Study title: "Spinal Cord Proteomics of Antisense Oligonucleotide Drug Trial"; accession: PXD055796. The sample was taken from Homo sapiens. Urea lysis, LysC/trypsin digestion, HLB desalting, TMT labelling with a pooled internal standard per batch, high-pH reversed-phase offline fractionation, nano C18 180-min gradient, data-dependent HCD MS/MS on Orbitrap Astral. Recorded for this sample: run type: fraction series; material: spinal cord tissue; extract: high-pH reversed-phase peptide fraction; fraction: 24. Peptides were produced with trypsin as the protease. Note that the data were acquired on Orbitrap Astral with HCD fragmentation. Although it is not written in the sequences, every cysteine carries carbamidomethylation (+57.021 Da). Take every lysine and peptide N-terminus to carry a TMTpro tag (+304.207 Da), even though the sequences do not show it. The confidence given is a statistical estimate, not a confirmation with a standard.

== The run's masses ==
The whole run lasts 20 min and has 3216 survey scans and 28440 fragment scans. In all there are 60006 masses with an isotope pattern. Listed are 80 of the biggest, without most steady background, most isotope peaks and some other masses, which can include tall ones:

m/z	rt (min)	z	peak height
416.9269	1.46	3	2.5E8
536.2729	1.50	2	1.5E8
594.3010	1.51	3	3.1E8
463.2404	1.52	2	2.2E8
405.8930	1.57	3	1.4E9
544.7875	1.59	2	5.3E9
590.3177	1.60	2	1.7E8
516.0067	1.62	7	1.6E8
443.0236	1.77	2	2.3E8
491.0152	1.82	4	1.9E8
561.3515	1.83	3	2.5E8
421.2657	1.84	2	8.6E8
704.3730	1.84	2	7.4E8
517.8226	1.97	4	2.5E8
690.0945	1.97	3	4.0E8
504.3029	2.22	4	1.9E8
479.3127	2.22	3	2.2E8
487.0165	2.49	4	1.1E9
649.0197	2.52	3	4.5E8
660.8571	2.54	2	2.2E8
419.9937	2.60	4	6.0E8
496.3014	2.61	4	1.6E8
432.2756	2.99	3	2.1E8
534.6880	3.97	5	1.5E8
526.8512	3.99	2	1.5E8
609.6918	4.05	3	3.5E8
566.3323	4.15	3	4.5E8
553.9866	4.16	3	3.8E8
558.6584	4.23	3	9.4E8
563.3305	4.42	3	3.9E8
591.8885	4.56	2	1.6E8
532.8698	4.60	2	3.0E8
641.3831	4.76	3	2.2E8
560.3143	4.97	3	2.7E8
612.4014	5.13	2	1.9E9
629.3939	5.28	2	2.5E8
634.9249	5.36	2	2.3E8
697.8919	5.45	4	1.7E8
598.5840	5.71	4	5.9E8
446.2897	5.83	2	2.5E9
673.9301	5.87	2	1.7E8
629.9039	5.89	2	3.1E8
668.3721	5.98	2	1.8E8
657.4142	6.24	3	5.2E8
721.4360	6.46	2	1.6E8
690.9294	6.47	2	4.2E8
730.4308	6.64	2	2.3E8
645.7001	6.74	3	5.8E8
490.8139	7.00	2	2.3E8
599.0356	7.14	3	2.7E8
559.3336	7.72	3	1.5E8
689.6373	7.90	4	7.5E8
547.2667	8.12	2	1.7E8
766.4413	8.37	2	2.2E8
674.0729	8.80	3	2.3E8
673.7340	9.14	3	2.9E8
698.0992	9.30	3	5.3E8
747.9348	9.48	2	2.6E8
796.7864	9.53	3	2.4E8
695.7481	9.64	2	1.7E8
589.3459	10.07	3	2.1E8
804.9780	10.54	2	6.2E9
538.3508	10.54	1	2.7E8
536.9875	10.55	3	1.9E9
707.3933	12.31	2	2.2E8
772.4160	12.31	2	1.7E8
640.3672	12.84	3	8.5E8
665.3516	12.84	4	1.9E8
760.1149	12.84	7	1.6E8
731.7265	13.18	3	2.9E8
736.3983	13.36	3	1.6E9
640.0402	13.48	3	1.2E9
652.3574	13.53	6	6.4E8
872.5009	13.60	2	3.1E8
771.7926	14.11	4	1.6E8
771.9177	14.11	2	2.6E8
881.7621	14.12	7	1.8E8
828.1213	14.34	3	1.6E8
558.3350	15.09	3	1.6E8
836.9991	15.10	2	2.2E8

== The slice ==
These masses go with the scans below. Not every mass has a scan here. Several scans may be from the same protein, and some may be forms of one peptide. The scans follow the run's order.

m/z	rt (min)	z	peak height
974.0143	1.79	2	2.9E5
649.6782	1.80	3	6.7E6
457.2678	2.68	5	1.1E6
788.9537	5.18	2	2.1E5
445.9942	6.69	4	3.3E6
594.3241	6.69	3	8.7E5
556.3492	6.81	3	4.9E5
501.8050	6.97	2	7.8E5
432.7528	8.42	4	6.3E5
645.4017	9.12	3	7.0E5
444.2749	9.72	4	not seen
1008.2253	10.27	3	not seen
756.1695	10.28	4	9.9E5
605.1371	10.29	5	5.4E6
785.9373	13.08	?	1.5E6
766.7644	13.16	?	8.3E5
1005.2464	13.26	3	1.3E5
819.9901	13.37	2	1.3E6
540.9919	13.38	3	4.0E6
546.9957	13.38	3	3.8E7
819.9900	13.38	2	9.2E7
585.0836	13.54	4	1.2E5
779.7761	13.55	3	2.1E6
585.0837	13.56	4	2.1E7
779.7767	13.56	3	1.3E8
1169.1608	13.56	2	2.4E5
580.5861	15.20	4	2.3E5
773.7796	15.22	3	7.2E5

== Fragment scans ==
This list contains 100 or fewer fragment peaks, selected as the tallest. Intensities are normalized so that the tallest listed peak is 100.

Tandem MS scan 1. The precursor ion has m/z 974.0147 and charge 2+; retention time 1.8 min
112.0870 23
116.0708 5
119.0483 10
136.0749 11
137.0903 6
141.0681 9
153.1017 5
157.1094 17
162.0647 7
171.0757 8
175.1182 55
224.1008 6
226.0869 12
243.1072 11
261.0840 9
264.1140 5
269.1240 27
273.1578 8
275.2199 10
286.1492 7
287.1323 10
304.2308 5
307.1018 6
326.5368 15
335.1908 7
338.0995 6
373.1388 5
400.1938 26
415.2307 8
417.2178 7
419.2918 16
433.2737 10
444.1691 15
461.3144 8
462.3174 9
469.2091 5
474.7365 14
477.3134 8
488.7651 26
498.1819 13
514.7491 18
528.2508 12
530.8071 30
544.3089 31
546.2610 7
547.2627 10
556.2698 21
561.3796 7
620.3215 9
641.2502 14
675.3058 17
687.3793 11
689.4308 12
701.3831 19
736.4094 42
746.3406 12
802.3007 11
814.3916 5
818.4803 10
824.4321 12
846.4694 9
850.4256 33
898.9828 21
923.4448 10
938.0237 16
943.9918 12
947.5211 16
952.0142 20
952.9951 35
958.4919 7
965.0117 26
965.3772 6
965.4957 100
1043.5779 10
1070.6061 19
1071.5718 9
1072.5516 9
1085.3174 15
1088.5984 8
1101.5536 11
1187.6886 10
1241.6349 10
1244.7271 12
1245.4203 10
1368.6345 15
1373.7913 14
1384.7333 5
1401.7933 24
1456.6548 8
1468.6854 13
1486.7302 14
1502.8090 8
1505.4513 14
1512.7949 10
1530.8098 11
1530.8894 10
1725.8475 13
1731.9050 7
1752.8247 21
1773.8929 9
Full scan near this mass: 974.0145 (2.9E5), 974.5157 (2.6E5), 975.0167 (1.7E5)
First choice: RQQEELLAEENQR, confident
Interpreted peaks:
965.4957: p-NH3 2+
175.1182: y1
965.0117: p-H2O 2+
400.1938: y3-NH3
112.0870: imm(R-NH3)
1070.6061: b6-H2O
701.3831: b9 2+
675.3058: y5
157.1094: y1-H2O
444.1691: AEEN internal
1486.7302: y12
1468.6854: y12-H2O
689.4308: a3
746.3406: y6
528.2508: y4-H2O
1530.8098: b10
1101.5536: y9
1512.7949: b10-H2O
818.4803: a4
1071.5718: b6-NH3
846.4694: b4
461.3144: b1
1502.8090: a10
1088.5984: b6
417.2178: y3
561.3796: a2
958.4919: b5-NH3
546.2610: y4
286.1492: y2-NH3
1384.7333: b9-NH3

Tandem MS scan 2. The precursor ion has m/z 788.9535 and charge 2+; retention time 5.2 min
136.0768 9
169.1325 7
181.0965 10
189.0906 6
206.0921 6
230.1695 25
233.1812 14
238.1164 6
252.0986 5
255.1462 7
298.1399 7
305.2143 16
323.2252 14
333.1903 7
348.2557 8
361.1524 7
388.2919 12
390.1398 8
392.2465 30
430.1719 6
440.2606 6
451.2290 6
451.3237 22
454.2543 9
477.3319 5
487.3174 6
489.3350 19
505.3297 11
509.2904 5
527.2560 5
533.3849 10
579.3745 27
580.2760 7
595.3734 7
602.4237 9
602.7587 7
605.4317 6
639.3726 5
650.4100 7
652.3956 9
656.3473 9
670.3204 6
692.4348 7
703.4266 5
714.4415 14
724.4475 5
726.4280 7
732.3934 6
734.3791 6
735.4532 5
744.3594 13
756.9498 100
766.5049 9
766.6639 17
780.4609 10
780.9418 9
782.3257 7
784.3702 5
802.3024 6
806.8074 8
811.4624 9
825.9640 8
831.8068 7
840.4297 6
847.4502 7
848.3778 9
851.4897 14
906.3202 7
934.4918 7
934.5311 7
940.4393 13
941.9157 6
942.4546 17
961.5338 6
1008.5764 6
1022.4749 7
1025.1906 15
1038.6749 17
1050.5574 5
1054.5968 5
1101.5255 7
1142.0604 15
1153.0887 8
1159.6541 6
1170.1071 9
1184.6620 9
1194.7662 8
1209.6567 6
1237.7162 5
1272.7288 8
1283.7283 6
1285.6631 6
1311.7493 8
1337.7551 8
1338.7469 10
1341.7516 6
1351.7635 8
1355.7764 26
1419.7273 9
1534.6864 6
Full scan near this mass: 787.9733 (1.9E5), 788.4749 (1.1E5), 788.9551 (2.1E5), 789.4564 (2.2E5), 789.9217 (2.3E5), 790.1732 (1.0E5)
First choice: SLFQAM[Oxidation]QK, fairly confident
Interpreted peaks:
756.9498: p-CH4SO 2+
392.2465: b1
579.3745: y2
451.3237: y1
305.2143: tag ion
851.4897: b5
505.3297: b2
780.4609: b4
652.3956: b3
726.4280: y3
934.5311: b6-CH4SO
1008.5764: y6-CH4SO
487.3174: b2-H2O
477.3319: a2

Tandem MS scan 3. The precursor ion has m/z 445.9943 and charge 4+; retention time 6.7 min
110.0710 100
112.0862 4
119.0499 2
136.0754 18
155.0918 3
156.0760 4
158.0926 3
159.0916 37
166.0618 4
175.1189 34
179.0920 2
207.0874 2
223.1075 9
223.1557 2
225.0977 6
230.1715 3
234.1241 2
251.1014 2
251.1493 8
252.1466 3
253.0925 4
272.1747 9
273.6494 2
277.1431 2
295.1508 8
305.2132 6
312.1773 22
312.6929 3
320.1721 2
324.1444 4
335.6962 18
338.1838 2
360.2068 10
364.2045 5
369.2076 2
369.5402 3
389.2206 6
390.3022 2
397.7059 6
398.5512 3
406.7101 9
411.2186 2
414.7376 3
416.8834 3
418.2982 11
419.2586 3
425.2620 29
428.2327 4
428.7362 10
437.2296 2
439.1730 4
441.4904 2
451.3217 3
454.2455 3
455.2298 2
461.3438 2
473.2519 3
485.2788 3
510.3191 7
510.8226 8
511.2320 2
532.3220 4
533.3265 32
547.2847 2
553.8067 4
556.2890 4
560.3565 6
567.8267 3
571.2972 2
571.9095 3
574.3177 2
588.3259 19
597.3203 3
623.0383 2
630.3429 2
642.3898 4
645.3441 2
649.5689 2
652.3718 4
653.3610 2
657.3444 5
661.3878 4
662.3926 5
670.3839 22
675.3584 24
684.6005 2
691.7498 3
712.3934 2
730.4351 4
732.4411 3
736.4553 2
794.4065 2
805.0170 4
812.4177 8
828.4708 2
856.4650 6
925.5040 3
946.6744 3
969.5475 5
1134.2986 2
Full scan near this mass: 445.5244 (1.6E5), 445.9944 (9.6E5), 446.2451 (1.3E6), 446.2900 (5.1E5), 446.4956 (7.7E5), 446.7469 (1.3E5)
First choice: LDHWIHSYLHR, confident
Interpreted peaks:
110.0710: imm(H)
159.0916: imm(W)
175.1189: y1
533.3265: b2
425.2620: y3
675.3584: y5
670.3839: b3
312.1773: y2
588.3259: y4
335.6962: b3 2+
136.0754: imm(Y)
418.2982: b1
428.7362: b4 2+
223.1075: SY-CO internal
406.7101: y6 2+
812.4177: y6
295.1508: y2-NH3
251.1493: IH internal
856.4650: b4
305.2132: tag ion
397.7059: y6-H2O 2+
225.0977: HS internal
657.3444: y5-H2O
969.5475: b5
324.1444: HW internal
253.0925: DH internal
439.1730: DHW internal
112.0862: imm(R-NH3)
556.2890: y8 2+
652.3718: b3-H2O
553.8067: b6 2+
642.3898: a3
369.5402: b6 3+
597.3203: b7 2+
416.8834: y9 3+
454.2455: y7-H2O 2+
398.5512: b7 3+
925.5040: y7
485.2788: b5 2+
158.0926: y1-NH3
437.2296: HWI internal
455.2298: y10 3+
207.0874: HS-H2O internal
441.4904: p-H2O 4+
223.1557: IH-CO internal
338.1838: y5 2+
547.2847: y8-H2O 2+
390.3022: a1
571.2972: y4-NH3
828.4708: a4
794.4065: y6-H2O
251.1014: SY internal

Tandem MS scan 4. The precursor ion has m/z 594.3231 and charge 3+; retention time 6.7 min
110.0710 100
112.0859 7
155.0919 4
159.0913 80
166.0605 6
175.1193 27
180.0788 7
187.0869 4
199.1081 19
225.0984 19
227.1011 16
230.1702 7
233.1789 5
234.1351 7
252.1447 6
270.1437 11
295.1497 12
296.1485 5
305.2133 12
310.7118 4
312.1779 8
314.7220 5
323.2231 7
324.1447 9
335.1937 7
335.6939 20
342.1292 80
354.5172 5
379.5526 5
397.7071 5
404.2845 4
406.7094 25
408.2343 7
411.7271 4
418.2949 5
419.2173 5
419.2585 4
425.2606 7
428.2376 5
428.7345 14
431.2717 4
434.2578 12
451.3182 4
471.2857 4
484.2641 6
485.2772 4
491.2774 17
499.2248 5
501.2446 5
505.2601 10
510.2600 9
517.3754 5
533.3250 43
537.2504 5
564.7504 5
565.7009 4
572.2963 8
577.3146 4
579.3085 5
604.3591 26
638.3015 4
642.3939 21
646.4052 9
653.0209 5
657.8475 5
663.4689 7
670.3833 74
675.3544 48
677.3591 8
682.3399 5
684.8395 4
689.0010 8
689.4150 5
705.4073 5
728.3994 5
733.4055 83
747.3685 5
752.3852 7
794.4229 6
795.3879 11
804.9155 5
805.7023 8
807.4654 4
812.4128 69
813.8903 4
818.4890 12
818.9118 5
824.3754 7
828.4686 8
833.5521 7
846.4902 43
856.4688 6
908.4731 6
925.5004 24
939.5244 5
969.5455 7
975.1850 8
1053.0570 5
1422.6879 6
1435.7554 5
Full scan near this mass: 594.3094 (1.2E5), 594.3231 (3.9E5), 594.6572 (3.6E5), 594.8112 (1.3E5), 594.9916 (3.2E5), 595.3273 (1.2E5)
Same neutral mass as scan 3, in a different charge state and at about the same time. Shared peaks include that scan's b5 2+, y1, y2, y3, y5, y6, y6 2+ and y7.
First choice: LDHWIHSYLHR, confident
Interpreted peaks:
110.0710: imm(H)
159.0913: imm(W)
670.3833: b3
812.4128: y6
675.3544: y5
533.3250: b2
175.1193: y1
406.7094: y6 2+
925.5004: y7
642.3939: a3
335.6939: b3 2+
225.0984: HS internal
428.7345: b4 2+
295.1497: y2-NH3
305.2133: tag ion
795.3879: y6-NH3
324.1447: HW internal
312.1779: y2
828.4686: a4
408.2343: y3-NH3
112.0859: imm(R-NH3)
969.5455: b5
425.2606: y3
856.4688: b4
908.4731: y7-NH3
501.2446: IHSY internal
296.1485: HW-CO internal
418.2949: b1
682.3399: y10 2+
397.7071: y6-H2O 2+
485.2772: b5 2+

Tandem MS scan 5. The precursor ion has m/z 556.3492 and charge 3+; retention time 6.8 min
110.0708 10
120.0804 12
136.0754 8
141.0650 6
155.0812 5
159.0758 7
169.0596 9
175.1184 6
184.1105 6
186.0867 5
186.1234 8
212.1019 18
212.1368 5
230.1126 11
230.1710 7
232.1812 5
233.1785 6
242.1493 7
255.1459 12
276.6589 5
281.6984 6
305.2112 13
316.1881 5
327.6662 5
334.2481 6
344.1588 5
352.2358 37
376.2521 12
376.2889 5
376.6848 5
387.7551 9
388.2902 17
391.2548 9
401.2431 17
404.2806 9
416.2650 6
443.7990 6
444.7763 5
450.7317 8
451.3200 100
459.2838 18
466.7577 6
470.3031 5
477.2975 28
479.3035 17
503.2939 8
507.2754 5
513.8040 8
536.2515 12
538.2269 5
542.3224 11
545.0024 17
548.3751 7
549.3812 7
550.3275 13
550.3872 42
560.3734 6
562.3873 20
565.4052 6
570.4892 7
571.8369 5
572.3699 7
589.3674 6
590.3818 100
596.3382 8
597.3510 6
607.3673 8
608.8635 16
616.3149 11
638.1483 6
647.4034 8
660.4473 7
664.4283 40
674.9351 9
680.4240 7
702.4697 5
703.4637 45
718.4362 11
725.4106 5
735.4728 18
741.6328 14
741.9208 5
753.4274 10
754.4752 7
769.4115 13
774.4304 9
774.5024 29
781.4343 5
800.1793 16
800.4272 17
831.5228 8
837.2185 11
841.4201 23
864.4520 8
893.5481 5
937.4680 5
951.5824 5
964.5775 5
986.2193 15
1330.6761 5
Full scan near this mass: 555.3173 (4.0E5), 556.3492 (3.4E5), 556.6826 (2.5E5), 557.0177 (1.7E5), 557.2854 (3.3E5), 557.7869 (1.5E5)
First choice: ATILAGTANVK, confident
Interpreted peaks:
451.3200: y1
590.3818: b3
703.4637: b4
550.3872: y2
664.4283: y3
774.5024: b5
477.2975: b2
562.3873: a3
459.2838: b2-H2O
212.1019: AGT-H2O internal
735.4728: y4
305.2112: tag ion
376.2521: b1
718.4362: y4-NH3
230.1126: AGT internal
831.5228: b6
647.4034: y3-NH3
159.0758: GT internal
572.3699: b3-H2O
242.1493: LAG internal
141.0650: GT-H2O internal
186.0867: AN internal
893.5481: y6
964.5775: y7

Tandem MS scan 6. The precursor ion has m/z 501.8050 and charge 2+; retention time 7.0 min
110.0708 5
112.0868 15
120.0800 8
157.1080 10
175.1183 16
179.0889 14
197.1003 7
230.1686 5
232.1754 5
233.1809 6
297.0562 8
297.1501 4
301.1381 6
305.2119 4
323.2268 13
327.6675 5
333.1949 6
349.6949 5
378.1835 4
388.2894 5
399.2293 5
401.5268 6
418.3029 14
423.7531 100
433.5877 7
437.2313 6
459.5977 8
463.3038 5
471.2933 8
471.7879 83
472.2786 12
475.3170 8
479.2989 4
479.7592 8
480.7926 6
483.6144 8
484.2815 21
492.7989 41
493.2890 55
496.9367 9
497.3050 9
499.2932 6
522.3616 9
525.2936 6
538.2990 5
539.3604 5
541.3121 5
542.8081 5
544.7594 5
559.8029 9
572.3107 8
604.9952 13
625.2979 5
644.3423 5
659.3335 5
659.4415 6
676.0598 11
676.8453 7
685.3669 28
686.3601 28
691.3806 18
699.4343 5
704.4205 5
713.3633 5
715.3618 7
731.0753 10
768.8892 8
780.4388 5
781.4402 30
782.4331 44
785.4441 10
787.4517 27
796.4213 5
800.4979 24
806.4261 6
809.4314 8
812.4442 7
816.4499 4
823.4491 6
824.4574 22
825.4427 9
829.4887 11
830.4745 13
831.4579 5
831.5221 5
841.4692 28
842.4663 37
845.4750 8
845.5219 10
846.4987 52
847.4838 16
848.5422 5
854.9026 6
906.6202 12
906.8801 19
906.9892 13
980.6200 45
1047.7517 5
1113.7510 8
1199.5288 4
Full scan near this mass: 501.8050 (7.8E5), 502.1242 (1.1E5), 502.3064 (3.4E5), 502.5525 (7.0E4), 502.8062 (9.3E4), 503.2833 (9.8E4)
First choice: not identified

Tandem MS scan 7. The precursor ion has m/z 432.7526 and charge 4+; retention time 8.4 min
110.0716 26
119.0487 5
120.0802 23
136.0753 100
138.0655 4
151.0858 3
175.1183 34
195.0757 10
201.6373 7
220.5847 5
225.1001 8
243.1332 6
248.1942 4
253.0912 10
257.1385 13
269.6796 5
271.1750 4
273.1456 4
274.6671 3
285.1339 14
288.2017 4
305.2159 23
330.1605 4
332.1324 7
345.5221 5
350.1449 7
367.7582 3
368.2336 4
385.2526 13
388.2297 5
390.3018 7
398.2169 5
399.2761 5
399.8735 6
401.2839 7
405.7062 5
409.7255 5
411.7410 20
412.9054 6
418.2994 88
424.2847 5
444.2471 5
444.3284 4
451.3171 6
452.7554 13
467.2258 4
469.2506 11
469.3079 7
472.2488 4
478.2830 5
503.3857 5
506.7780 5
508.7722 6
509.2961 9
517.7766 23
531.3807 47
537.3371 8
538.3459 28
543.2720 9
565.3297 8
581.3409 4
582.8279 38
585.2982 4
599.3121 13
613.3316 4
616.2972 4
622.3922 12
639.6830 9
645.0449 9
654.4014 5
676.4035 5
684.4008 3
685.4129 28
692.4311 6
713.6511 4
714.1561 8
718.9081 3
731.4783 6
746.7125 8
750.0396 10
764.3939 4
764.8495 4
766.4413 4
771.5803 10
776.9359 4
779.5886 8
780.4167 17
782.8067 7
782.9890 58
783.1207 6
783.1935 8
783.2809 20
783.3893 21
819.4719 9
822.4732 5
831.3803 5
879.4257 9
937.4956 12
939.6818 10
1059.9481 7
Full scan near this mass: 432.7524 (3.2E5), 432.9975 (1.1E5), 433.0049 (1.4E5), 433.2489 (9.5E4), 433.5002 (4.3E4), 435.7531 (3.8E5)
First choice: LLYPDHFHLLR, confident
Interpreted peaks:
136.0753: imm(Y)
418.2994: b1
531.3807: b2
175.1183: y1
538.3459: y4
685.4129: y5
110.0716: imm(H)
305.2159: tag ion
120.0802: imm(F)
517.7766: y8 2+
411.7410: y6 2+
285.1339: HF internal
599.3121: y9 2+
257.1385: HF-CO internal
937.4956: y7
469.2506: y7 2+
253.0912: DH internal
350.1449: PDH internal
390.3018: a1
401.2839: y3
399.8735: y9 3+
508.7722: y8-H2O 2+
269.6796: y4 2+
345.5221: y8 3+
398.2169: FHL internal
822.4732: y6
503.3857: a2
288.2017: y2
271.1750: y2-NH3

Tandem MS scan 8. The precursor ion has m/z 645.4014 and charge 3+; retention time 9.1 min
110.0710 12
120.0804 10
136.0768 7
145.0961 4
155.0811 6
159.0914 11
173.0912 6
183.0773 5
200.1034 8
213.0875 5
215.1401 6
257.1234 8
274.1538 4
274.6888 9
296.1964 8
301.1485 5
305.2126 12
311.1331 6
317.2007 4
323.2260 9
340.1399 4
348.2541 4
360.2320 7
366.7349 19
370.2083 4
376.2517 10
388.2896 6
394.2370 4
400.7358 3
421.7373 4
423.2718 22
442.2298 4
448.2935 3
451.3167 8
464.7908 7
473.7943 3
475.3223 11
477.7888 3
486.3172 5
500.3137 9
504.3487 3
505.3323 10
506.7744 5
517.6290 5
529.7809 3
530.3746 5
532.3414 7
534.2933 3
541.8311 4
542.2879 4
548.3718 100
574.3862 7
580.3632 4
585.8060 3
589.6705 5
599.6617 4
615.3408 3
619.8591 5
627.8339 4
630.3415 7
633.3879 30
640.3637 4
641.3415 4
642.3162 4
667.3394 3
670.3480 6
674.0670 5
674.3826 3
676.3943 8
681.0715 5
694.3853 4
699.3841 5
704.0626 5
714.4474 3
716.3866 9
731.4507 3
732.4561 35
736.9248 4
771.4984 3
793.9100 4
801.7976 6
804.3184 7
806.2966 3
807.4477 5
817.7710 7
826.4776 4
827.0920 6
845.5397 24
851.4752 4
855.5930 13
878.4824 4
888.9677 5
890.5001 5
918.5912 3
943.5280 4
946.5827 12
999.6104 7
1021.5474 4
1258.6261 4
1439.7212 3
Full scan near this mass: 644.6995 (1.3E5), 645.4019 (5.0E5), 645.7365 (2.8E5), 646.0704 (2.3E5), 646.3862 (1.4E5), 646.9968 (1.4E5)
First choice: SIQVLTAQQLPK, confident
Interpreted peaks:
548.3718: y2
732.4561: b4
633.3879: b3
845.5397: b5
305.2126: tag ion
946.5827: b6
505.3323: b2
274.6888: y2 2+
451.3167: y1
999.6104: b7-H2O
301.1485: TAQ internal
370.2083: QQL internal
771.4984: y4-H2O
714.4474: b4-H2O
918.5912: a6

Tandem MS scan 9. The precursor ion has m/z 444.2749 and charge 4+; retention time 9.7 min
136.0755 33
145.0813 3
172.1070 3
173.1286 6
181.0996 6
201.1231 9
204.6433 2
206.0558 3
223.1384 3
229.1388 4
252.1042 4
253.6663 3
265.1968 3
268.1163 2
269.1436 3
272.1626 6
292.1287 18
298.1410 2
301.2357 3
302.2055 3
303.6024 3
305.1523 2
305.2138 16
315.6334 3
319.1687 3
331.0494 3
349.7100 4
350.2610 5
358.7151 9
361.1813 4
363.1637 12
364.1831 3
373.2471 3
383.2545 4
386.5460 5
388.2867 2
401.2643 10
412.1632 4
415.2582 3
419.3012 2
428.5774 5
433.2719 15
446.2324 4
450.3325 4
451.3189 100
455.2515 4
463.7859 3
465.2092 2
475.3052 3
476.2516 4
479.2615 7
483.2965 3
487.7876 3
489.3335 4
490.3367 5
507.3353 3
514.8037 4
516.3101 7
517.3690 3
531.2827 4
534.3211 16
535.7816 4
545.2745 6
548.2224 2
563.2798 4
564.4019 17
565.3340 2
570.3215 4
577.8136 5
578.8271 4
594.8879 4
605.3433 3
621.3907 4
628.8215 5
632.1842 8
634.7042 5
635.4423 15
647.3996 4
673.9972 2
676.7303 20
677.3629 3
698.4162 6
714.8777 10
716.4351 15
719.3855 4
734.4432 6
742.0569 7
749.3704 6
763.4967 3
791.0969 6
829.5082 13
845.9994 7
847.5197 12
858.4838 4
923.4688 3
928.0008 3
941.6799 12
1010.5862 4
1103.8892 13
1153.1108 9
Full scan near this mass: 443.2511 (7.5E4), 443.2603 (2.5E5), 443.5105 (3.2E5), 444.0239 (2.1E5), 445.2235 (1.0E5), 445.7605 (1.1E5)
First choice: QTLSIYQALK as its M+1 isotope, confident
Interpreted peaks:
451.3189: y1
136.0755: imm(Y)
564.4019: y2
534.3211: b2
305.2138: tag ion
433.2719: b1
716.4351: b4-H2O
635.4423: y3
829.5082: b5-H2O
363.1637: YQA internal
847.5197: b5
516.3101: b2-H2O
734.4432: b4
1010.5862: b6
476.2516: IYQA internal
647.3996: b3
364.1831: SIY internal
763.4967: y4
463.7859: y5 2+

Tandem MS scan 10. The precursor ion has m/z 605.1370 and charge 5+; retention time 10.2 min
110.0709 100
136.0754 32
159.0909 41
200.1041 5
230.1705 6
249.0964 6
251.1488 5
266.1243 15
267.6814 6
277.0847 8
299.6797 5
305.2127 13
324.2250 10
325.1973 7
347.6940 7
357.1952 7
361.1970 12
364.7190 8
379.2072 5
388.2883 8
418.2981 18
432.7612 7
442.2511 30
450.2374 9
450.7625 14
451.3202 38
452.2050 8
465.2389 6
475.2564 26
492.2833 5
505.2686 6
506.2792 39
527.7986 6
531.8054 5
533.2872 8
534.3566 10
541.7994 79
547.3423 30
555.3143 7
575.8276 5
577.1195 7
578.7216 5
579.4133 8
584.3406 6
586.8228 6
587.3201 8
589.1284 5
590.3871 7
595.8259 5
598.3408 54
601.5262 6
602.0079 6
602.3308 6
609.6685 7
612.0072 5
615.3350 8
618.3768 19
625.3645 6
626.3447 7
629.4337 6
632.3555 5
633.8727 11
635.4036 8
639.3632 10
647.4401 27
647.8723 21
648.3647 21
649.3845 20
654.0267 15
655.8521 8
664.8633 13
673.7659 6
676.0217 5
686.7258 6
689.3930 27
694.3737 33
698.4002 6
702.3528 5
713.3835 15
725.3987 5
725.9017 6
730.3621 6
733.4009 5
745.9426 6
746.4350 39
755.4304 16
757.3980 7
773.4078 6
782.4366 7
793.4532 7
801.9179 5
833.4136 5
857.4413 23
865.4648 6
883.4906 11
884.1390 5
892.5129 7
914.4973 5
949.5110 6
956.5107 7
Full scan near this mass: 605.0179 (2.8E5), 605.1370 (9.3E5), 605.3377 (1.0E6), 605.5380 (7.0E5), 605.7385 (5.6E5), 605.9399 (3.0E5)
First choice: LEAQHQALVTLWHQLHVDM[Oxidation]K, confident
Interpreted peaks:
110.0709: imm(H)
541.7994: b7 2+
598.3408: b8 2+
159.0909: imm(W)
506.2792: b6 2+
746.4350: b4
451.3202: y1
547.3423: b2
442.2511: b5 2+
689.3930: b10-H2O 2+
475.2564: y5 2+
647.8723: b9 2+
649.3845: y3-CH4SO
618.3768: b3
418.2981: b1
654.0267: b14 3+
266.1243: QH internal
713.3835: y3
305.2127: tag ion
883.4906: b5
639.3632: b9-NH3 2+
534.3566: y2-CH4SO
655.8521: y8-NH3 2+
452.2050: WHQ internal
533.2872: b7-NH3 2+
587.3201: y7-NH3 2+
609.6685: y12 3+
325.1973: y3-CH4SO 2+
757.3980: y9 2+
357.1952: y3 2+
590.3871: a3
267.6814: y2-CH4SO 2+
745.9426: b11-H2O 2+
725.9017: y9-CH4SO 2+ M+1
698.4002: b10 2+
601.5262: p-H2O 5+
586.8228: y7-H2O 2+
949.5110: y5
505.2686: y9 3+
200.1041: AQ internal
299.6797: y2 2+
251.1488: LH internal
725.3987: y9-CH4SO 2+
595.8259: y7 2+
379.2072: HQL internal
531.8054: y6 2+

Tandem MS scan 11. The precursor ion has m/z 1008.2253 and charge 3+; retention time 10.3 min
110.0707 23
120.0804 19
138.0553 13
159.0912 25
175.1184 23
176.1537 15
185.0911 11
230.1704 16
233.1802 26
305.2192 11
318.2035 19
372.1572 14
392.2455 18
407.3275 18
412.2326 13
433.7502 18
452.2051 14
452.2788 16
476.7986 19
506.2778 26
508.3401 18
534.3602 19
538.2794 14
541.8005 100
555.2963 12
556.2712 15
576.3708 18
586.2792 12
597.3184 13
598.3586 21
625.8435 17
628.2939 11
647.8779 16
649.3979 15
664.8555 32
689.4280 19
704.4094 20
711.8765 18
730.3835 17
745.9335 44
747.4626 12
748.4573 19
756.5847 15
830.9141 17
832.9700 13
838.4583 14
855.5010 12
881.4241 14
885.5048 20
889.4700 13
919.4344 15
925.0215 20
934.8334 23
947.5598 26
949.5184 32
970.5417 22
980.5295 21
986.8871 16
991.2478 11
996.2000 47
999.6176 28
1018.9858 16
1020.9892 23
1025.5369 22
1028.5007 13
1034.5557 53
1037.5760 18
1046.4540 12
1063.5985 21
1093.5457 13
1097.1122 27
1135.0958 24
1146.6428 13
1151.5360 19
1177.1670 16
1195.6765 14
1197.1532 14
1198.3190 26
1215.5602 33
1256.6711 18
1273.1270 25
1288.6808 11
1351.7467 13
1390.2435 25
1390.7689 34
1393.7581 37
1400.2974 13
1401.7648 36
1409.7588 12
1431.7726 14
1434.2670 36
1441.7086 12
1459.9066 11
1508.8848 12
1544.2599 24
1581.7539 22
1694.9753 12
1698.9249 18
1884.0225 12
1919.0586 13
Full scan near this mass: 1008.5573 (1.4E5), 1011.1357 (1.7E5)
First choice: LEAQHQALVTLWHQLHVDM[Oxidation]K as its M+1 isotope, doubtful
Interpreted peaks:
541.8005: b7 2+
745.9335: b11-H2O 2+
949.5184: y5
1097.1122: b16-NH3 2+
506.2778: b6 2+
159.0912: imm(W)
110.0707: imm(H)
970.5417: y13 2+
598.3586: y2
980.5295: b14 2+
534.3602: y2-CH4SO
748.4573: y4-CH4SO
647.8779: b9 2+
1195.6765: b8
452.2051: WHQ internal
538.2794: TLWH internal
1146.6428: b17-NH3 2+
1694.9753: b12
1508.8848: b11

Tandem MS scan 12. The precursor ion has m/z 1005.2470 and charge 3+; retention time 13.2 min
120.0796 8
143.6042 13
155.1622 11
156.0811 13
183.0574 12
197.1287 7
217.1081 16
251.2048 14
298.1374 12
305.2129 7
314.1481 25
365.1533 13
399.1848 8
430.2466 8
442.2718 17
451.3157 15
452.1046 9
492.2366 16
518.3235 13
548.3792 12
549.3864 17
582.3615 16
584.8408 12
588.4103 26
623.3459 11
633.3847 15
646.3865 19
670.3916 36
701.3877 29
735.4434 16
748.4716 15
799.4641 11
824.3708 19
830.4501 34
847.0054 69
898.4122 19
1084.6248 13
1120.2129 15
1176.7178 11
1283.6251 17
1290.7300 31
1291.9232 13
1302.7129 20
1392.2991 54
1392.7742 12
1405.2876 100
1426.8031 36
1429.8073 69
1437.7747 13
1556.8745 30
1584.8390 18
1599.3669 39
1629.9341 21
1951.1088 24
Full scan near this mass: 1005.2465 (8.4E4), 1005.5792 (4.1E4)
First choice: unassigned

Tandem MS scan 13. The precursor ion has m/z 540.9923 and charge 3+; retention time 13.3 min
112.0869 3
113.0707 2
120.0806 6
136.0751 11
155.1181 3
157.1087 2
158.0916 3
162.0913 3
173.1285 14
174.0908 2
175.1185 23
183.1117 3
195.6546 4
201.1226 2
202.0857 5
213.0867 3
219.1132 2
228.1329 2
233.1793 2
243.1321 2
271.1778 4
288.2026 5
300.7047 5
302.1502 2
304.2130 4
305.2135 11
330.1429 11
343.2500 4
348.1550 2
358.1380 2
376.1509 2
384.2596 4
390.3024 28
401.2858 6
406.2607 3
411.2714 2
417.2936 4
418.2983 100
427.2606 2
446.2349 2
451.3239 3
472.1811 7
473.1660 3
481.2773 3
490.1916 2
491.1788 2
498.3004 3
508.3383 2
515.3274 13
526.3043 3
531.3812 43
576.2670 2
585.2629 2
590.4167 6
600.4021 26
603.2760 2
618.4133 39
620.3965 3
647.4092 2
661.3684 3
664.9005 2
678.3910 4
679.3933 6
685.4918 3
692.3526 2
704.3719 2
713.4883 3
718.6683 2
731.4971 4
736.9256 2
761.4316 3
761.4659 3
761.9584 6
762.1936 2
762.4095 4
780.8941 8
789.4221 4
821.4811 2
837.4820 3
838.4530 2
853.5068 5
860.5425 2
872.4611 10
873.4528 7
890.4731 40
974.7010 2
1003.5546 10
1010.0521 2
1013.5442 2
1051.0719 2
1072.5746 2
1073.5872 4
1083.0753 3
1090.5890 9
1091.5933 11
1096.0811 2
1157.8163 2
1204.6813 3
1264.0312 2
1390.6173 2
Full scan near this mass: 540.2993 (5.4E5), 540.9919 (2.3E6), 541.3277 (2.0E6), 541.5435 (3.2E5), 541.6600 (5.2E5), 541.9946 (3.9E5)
First choice: IISLET[Dehydrated]YNLLR, leaning; else IISLE[Dehydrated]TYNLLR, doubtful
The fragments leave the site open.
Interpreted peaks for the leading candidate:
418.2983: b1
531.3812: b2
890.4731: y7
618.4133: b3
390.3024: a1
600.4021: b3-H2O
175.1185: y1
173.1285: IS-CO internal
515.3274: y4
305.2135: tag ion
136.0751: imm(Y)
1091.5933: y9 M+1
1003.5546: y8
872.4611: y7-H2O
1090.5890: y9
873.4528: y7-NH3
590.4167: a3
401.2858: y3
288.2026: y2
678.3910: y5
731.4971: b4
271.1778: y2-NH3
384.2596: y3-NH3
112.0869: imm(R-NH3)
498.3004: y4-NH3
713.4883: b4-H2O
661.3684: y5-NH3
761.4316: y6
183.1117: IS-H2O internal
213.0867: ET[Dehydrated] internal
158.0916: y1-NH3
860.5425: b5
228.1329: NL internal
358.1380: ET[Dehydrated]Y-H2O internal
490.1916: ET[Dehydrated]YN internal
376.1509: ET[Dehydrated]Y internal
157.1087: y1-H2O
1072.5746: y9-H2O
243.1321: LE internal
201.1226: IS internal

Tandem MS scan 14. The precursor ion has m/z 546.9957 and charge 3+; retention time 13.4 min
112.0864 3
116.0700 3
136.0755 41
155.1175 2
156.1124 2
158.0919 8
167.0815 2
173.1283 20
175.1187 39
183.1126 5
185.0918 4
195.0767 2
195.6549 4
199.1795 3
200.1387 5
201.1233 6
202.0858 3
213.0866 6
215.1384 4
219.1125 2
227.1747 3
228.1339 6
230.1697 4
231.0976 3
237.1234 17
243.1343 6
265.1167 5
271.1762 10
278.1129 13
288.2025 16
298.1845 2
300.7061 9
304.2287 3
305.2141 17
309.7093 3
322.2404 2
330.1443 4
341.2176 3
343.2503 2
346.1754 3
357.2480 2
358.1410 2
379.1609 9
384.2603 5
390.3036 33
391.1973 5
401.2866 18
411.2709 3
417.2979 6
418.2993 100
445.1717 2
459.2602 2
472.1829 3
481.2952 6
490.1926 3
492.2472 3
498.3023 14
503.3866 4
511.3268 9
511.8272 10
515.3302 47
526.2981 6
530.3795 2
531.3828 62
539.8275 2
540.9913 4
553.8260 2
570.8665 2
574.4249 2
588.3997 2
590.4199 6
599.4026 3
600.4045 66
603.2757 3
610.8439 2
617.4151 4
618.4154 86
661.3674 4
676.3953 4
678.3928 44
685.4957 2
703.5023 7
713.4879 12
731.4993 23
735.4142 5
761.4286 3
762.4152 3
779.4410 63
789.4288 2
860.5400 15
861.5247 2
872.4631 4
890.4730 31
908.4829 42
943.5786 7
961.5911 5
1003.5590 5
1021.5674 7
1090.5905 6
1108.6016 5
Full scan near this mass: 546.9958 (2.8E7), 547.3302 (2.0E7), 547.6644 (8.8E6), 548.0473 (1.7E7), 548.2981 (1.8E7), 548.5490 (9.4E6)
First choice: IISLETYNLLR, confident
Interpreted peaks:
418.2993: b1
618.4154: b3
600.4045: b3-H2O
779.4410: y6
531.3828: b2
515.3302: y4
678.3928: y5
908.4829: y7
136.0755: imm(Y)
175.1187: y1
390.3036: a1
890.4730: y7-H2O
731.4993: b4
173.1283: IS-CO internal
401.2866: y3
237.1234: TY-CO internal
305.2141: tag ion
288.2025: y2
860.5400: b5
498.3023: y4-NH3
278.1129: YN internal
713.4879: b4-H2O
271.1762: y2-NH3
379.1609: TYN internal
158.0919: y1-NH3
703.5023: a4
943.5786: b6-H2O
1021.5674: y8
213.0866: ET-H2O internal
243.1343: LE internal
201.1233: IS internal
228.1339: NL internal
590.4199: a3
1090.5905: y9-H2O
1003.5590: y8-H2O
1108.6016: y9
391.1973: YNL internal
265.1167: TY internal
961.5911: b6
200.1387: NL-CO internal
183.1126: IS-H2O internal
384.2603: y3-NH3
661.3674: y5-NH3
503.3866: a2
540.9913: p-H2O 3+
215.1384: LE-CO internal
761.4286: y6-H2O
199.1795: LL-CO internal
112.0864: imm(R-NH3)
492.2472: TYNL internal
227.1747: LL internal
762.4152: y6-NH3
231.0976: ET internal
341.2176: NLL internal

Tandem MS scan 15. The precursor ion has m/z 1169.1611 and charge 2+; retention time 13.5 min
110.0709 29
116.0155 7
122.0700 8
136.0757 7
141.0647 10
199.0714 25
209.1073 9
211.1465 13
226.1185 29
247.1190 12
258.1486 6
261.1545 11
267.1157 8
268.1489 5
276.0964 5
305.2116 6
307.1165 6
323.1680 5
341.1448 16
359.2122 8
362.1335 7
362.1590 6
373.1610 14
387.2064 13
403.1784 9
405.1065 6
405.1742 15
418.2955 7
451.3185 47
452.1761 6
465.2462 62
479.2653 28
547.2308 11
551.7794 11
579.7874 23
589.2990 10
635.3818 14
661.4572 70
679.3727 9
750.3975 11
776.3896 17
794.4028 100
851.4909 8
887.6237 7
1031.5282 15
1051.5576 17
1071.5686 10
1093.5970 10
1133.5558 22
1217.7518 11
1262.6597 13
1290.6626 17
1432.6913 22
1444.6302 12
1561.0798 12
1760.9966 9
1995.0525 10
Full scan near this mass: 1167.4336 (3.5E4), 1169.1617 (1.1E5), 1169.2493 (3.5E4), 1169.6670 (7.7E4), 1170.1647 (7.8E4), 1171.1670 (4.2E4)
First choice: CITDPQTGLCLLPLK, confident
Interpreted peaks:
794.4028: b4
661.4572: y3
465.2462: b1
451.3185: y1
1432.6913: b10-H2O
776.3896: b4-H2O
1290.6626: b9
341.1448: DPQ internal
387.2064: LCL internal
1217.7518: y8
679.3727: b3
887.6237: y5
305.2116: tag ion

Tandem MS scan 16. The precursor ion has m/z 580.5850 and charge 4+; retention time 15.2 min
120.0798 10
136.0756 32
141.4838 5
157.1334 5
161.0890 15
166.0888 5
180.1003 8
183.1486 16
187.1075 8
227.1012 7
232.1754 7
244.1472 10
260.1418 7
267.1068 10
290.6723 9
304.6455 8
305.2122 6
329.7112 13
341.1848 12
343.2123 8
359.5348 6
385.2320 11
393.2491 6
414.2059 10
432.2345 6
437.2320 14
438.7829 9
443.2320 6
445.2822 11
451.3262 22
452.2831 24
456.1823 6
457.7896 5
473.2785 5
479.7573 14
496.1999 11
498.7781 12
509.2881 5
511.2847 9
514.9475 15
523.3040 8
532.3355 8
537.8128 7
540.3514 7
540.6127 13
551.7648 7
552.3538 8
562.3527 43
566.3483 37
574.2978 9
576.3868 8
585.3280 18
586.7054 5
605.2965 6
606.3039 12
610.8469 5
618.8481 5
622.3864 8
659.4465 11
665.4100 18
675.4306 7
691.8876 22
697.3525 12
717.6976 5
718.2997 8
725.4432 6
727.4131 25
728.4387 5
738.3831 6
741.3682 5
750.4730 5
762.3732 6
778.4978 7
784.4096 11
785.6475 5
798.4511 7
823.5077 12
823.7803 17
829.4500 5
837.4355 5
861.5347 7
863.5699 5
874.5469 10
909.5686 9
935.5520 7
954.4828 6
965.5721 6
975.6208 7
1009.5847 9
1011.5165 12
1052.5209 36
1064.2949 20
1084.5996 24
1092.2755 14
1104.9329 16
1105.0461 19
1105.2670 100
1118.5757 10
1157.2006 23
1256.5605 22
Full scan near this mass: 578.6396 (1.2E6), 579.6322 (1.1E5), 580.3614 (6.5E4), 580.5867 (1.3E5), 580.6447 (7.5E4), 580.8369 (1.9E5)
First choice: FQFLYDVQVPIVDK, confident
Interpreted peaks:
566.3483: y2
136.0756: imm(Y)
727.4131: b3
452.2831: b1
451.3262: y1
665.4100: y3
1118.5757: b6
120.0798: imm(F)
552.3538: a2
778.4978: y4
305.2122: tag ion

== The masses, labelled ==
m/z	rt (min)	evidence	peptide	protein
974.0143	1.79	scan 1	RQQEELLAEENQR	PLEC
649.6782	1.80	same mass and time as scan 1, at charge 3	RQQEELLAEENQR	PLEC
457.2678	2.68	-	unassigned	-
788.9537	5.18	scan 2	SLFQAM[Oxidation]QK	PLEC (or a close relative)
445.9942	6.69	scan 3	LDHWIHSYLHR	PLCD3
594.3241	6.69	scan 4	LDHWIHSYLHR	PLCD3
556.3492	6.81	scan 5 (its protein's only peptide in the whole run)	ATILAGTANVK	GOLGA5 (rests on one peptide)
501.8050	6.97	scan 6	unassigned	-
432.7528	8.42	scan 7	LLYPDHFHLLR	PPP5C
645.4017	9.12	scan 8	SIQVLTAQQLPK	PLCD3
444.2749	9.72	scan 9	QTLSIYQALK as its M+1 isotope	PLEC
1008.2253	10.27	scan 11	LEAQHQALVTLWHQLHVDM[Oxidation]K as its M+1 isotope (only a guess)	PLEC, if the peptide is right
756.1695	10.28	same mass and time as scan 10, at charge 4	LEAQHQALVTLWHQLHVDM[Oxidation]K	PLEC
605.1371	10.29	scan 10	LEAQHQALVTLWHQLHVDM[Oxidation]K	PLEC
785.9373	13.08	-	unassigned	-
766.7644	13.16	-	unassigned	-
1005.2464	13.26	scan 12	unassigned	-
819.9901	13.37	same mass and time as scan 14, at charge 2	IISLETYNLLR	PLEC
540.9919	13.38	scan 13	IISLET[Dehydrated]YNLLR (site uncertain)	PLEC
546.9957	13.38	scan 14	IISLETYNLLR	PLEC
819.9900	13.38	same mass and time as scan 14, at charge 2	IISLETYNLLR	PLEC
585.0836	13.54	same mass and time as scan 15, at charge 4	CITDPQTGLCLLPLK	PLEC
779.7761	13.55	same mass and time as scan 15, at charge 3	CITDPQTGLCLLPLK	PLEC
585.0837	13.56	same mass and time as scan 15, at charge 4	CITDPQTGLCLLPLK	PLEC
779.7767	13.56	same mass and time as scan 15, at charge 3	CITDPQTGLCLLPLK	PLEC
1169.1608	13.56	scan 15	CITDPQTGLCLLPLK	PLEC
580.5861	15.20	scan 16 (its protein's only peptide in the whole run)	FQFLYDVQVPIVDK	MTHFD1L (rests on one peptide)
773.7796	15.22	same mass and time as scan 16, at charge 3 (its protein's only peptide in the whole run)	FQFLYDVQVPIVDK	MTHFD1L (rests on one peptide)

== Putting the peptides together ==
- Scans 1, 2, 9, 10, 13, 14 and 15: 6 peptides of Plectin (PLEC, Q15149). These scans cover residues 1009-1028, 2718-2730, 2924-2931, 3794-3804, 3839-3848 and 4245-4259 of its 4684 residues. 1 of the peptides could also come from a close relative. Scan 11 may belong here too.
- Scans 3, 4 and 8: 2 peptides of 1-phosphatidylinositol 4,5-bisphosphate phosphodiesterase delta-3 (PLCD3, Q8N3E9). These scans cover residues 183-193 and 663-674 of its 789 residues.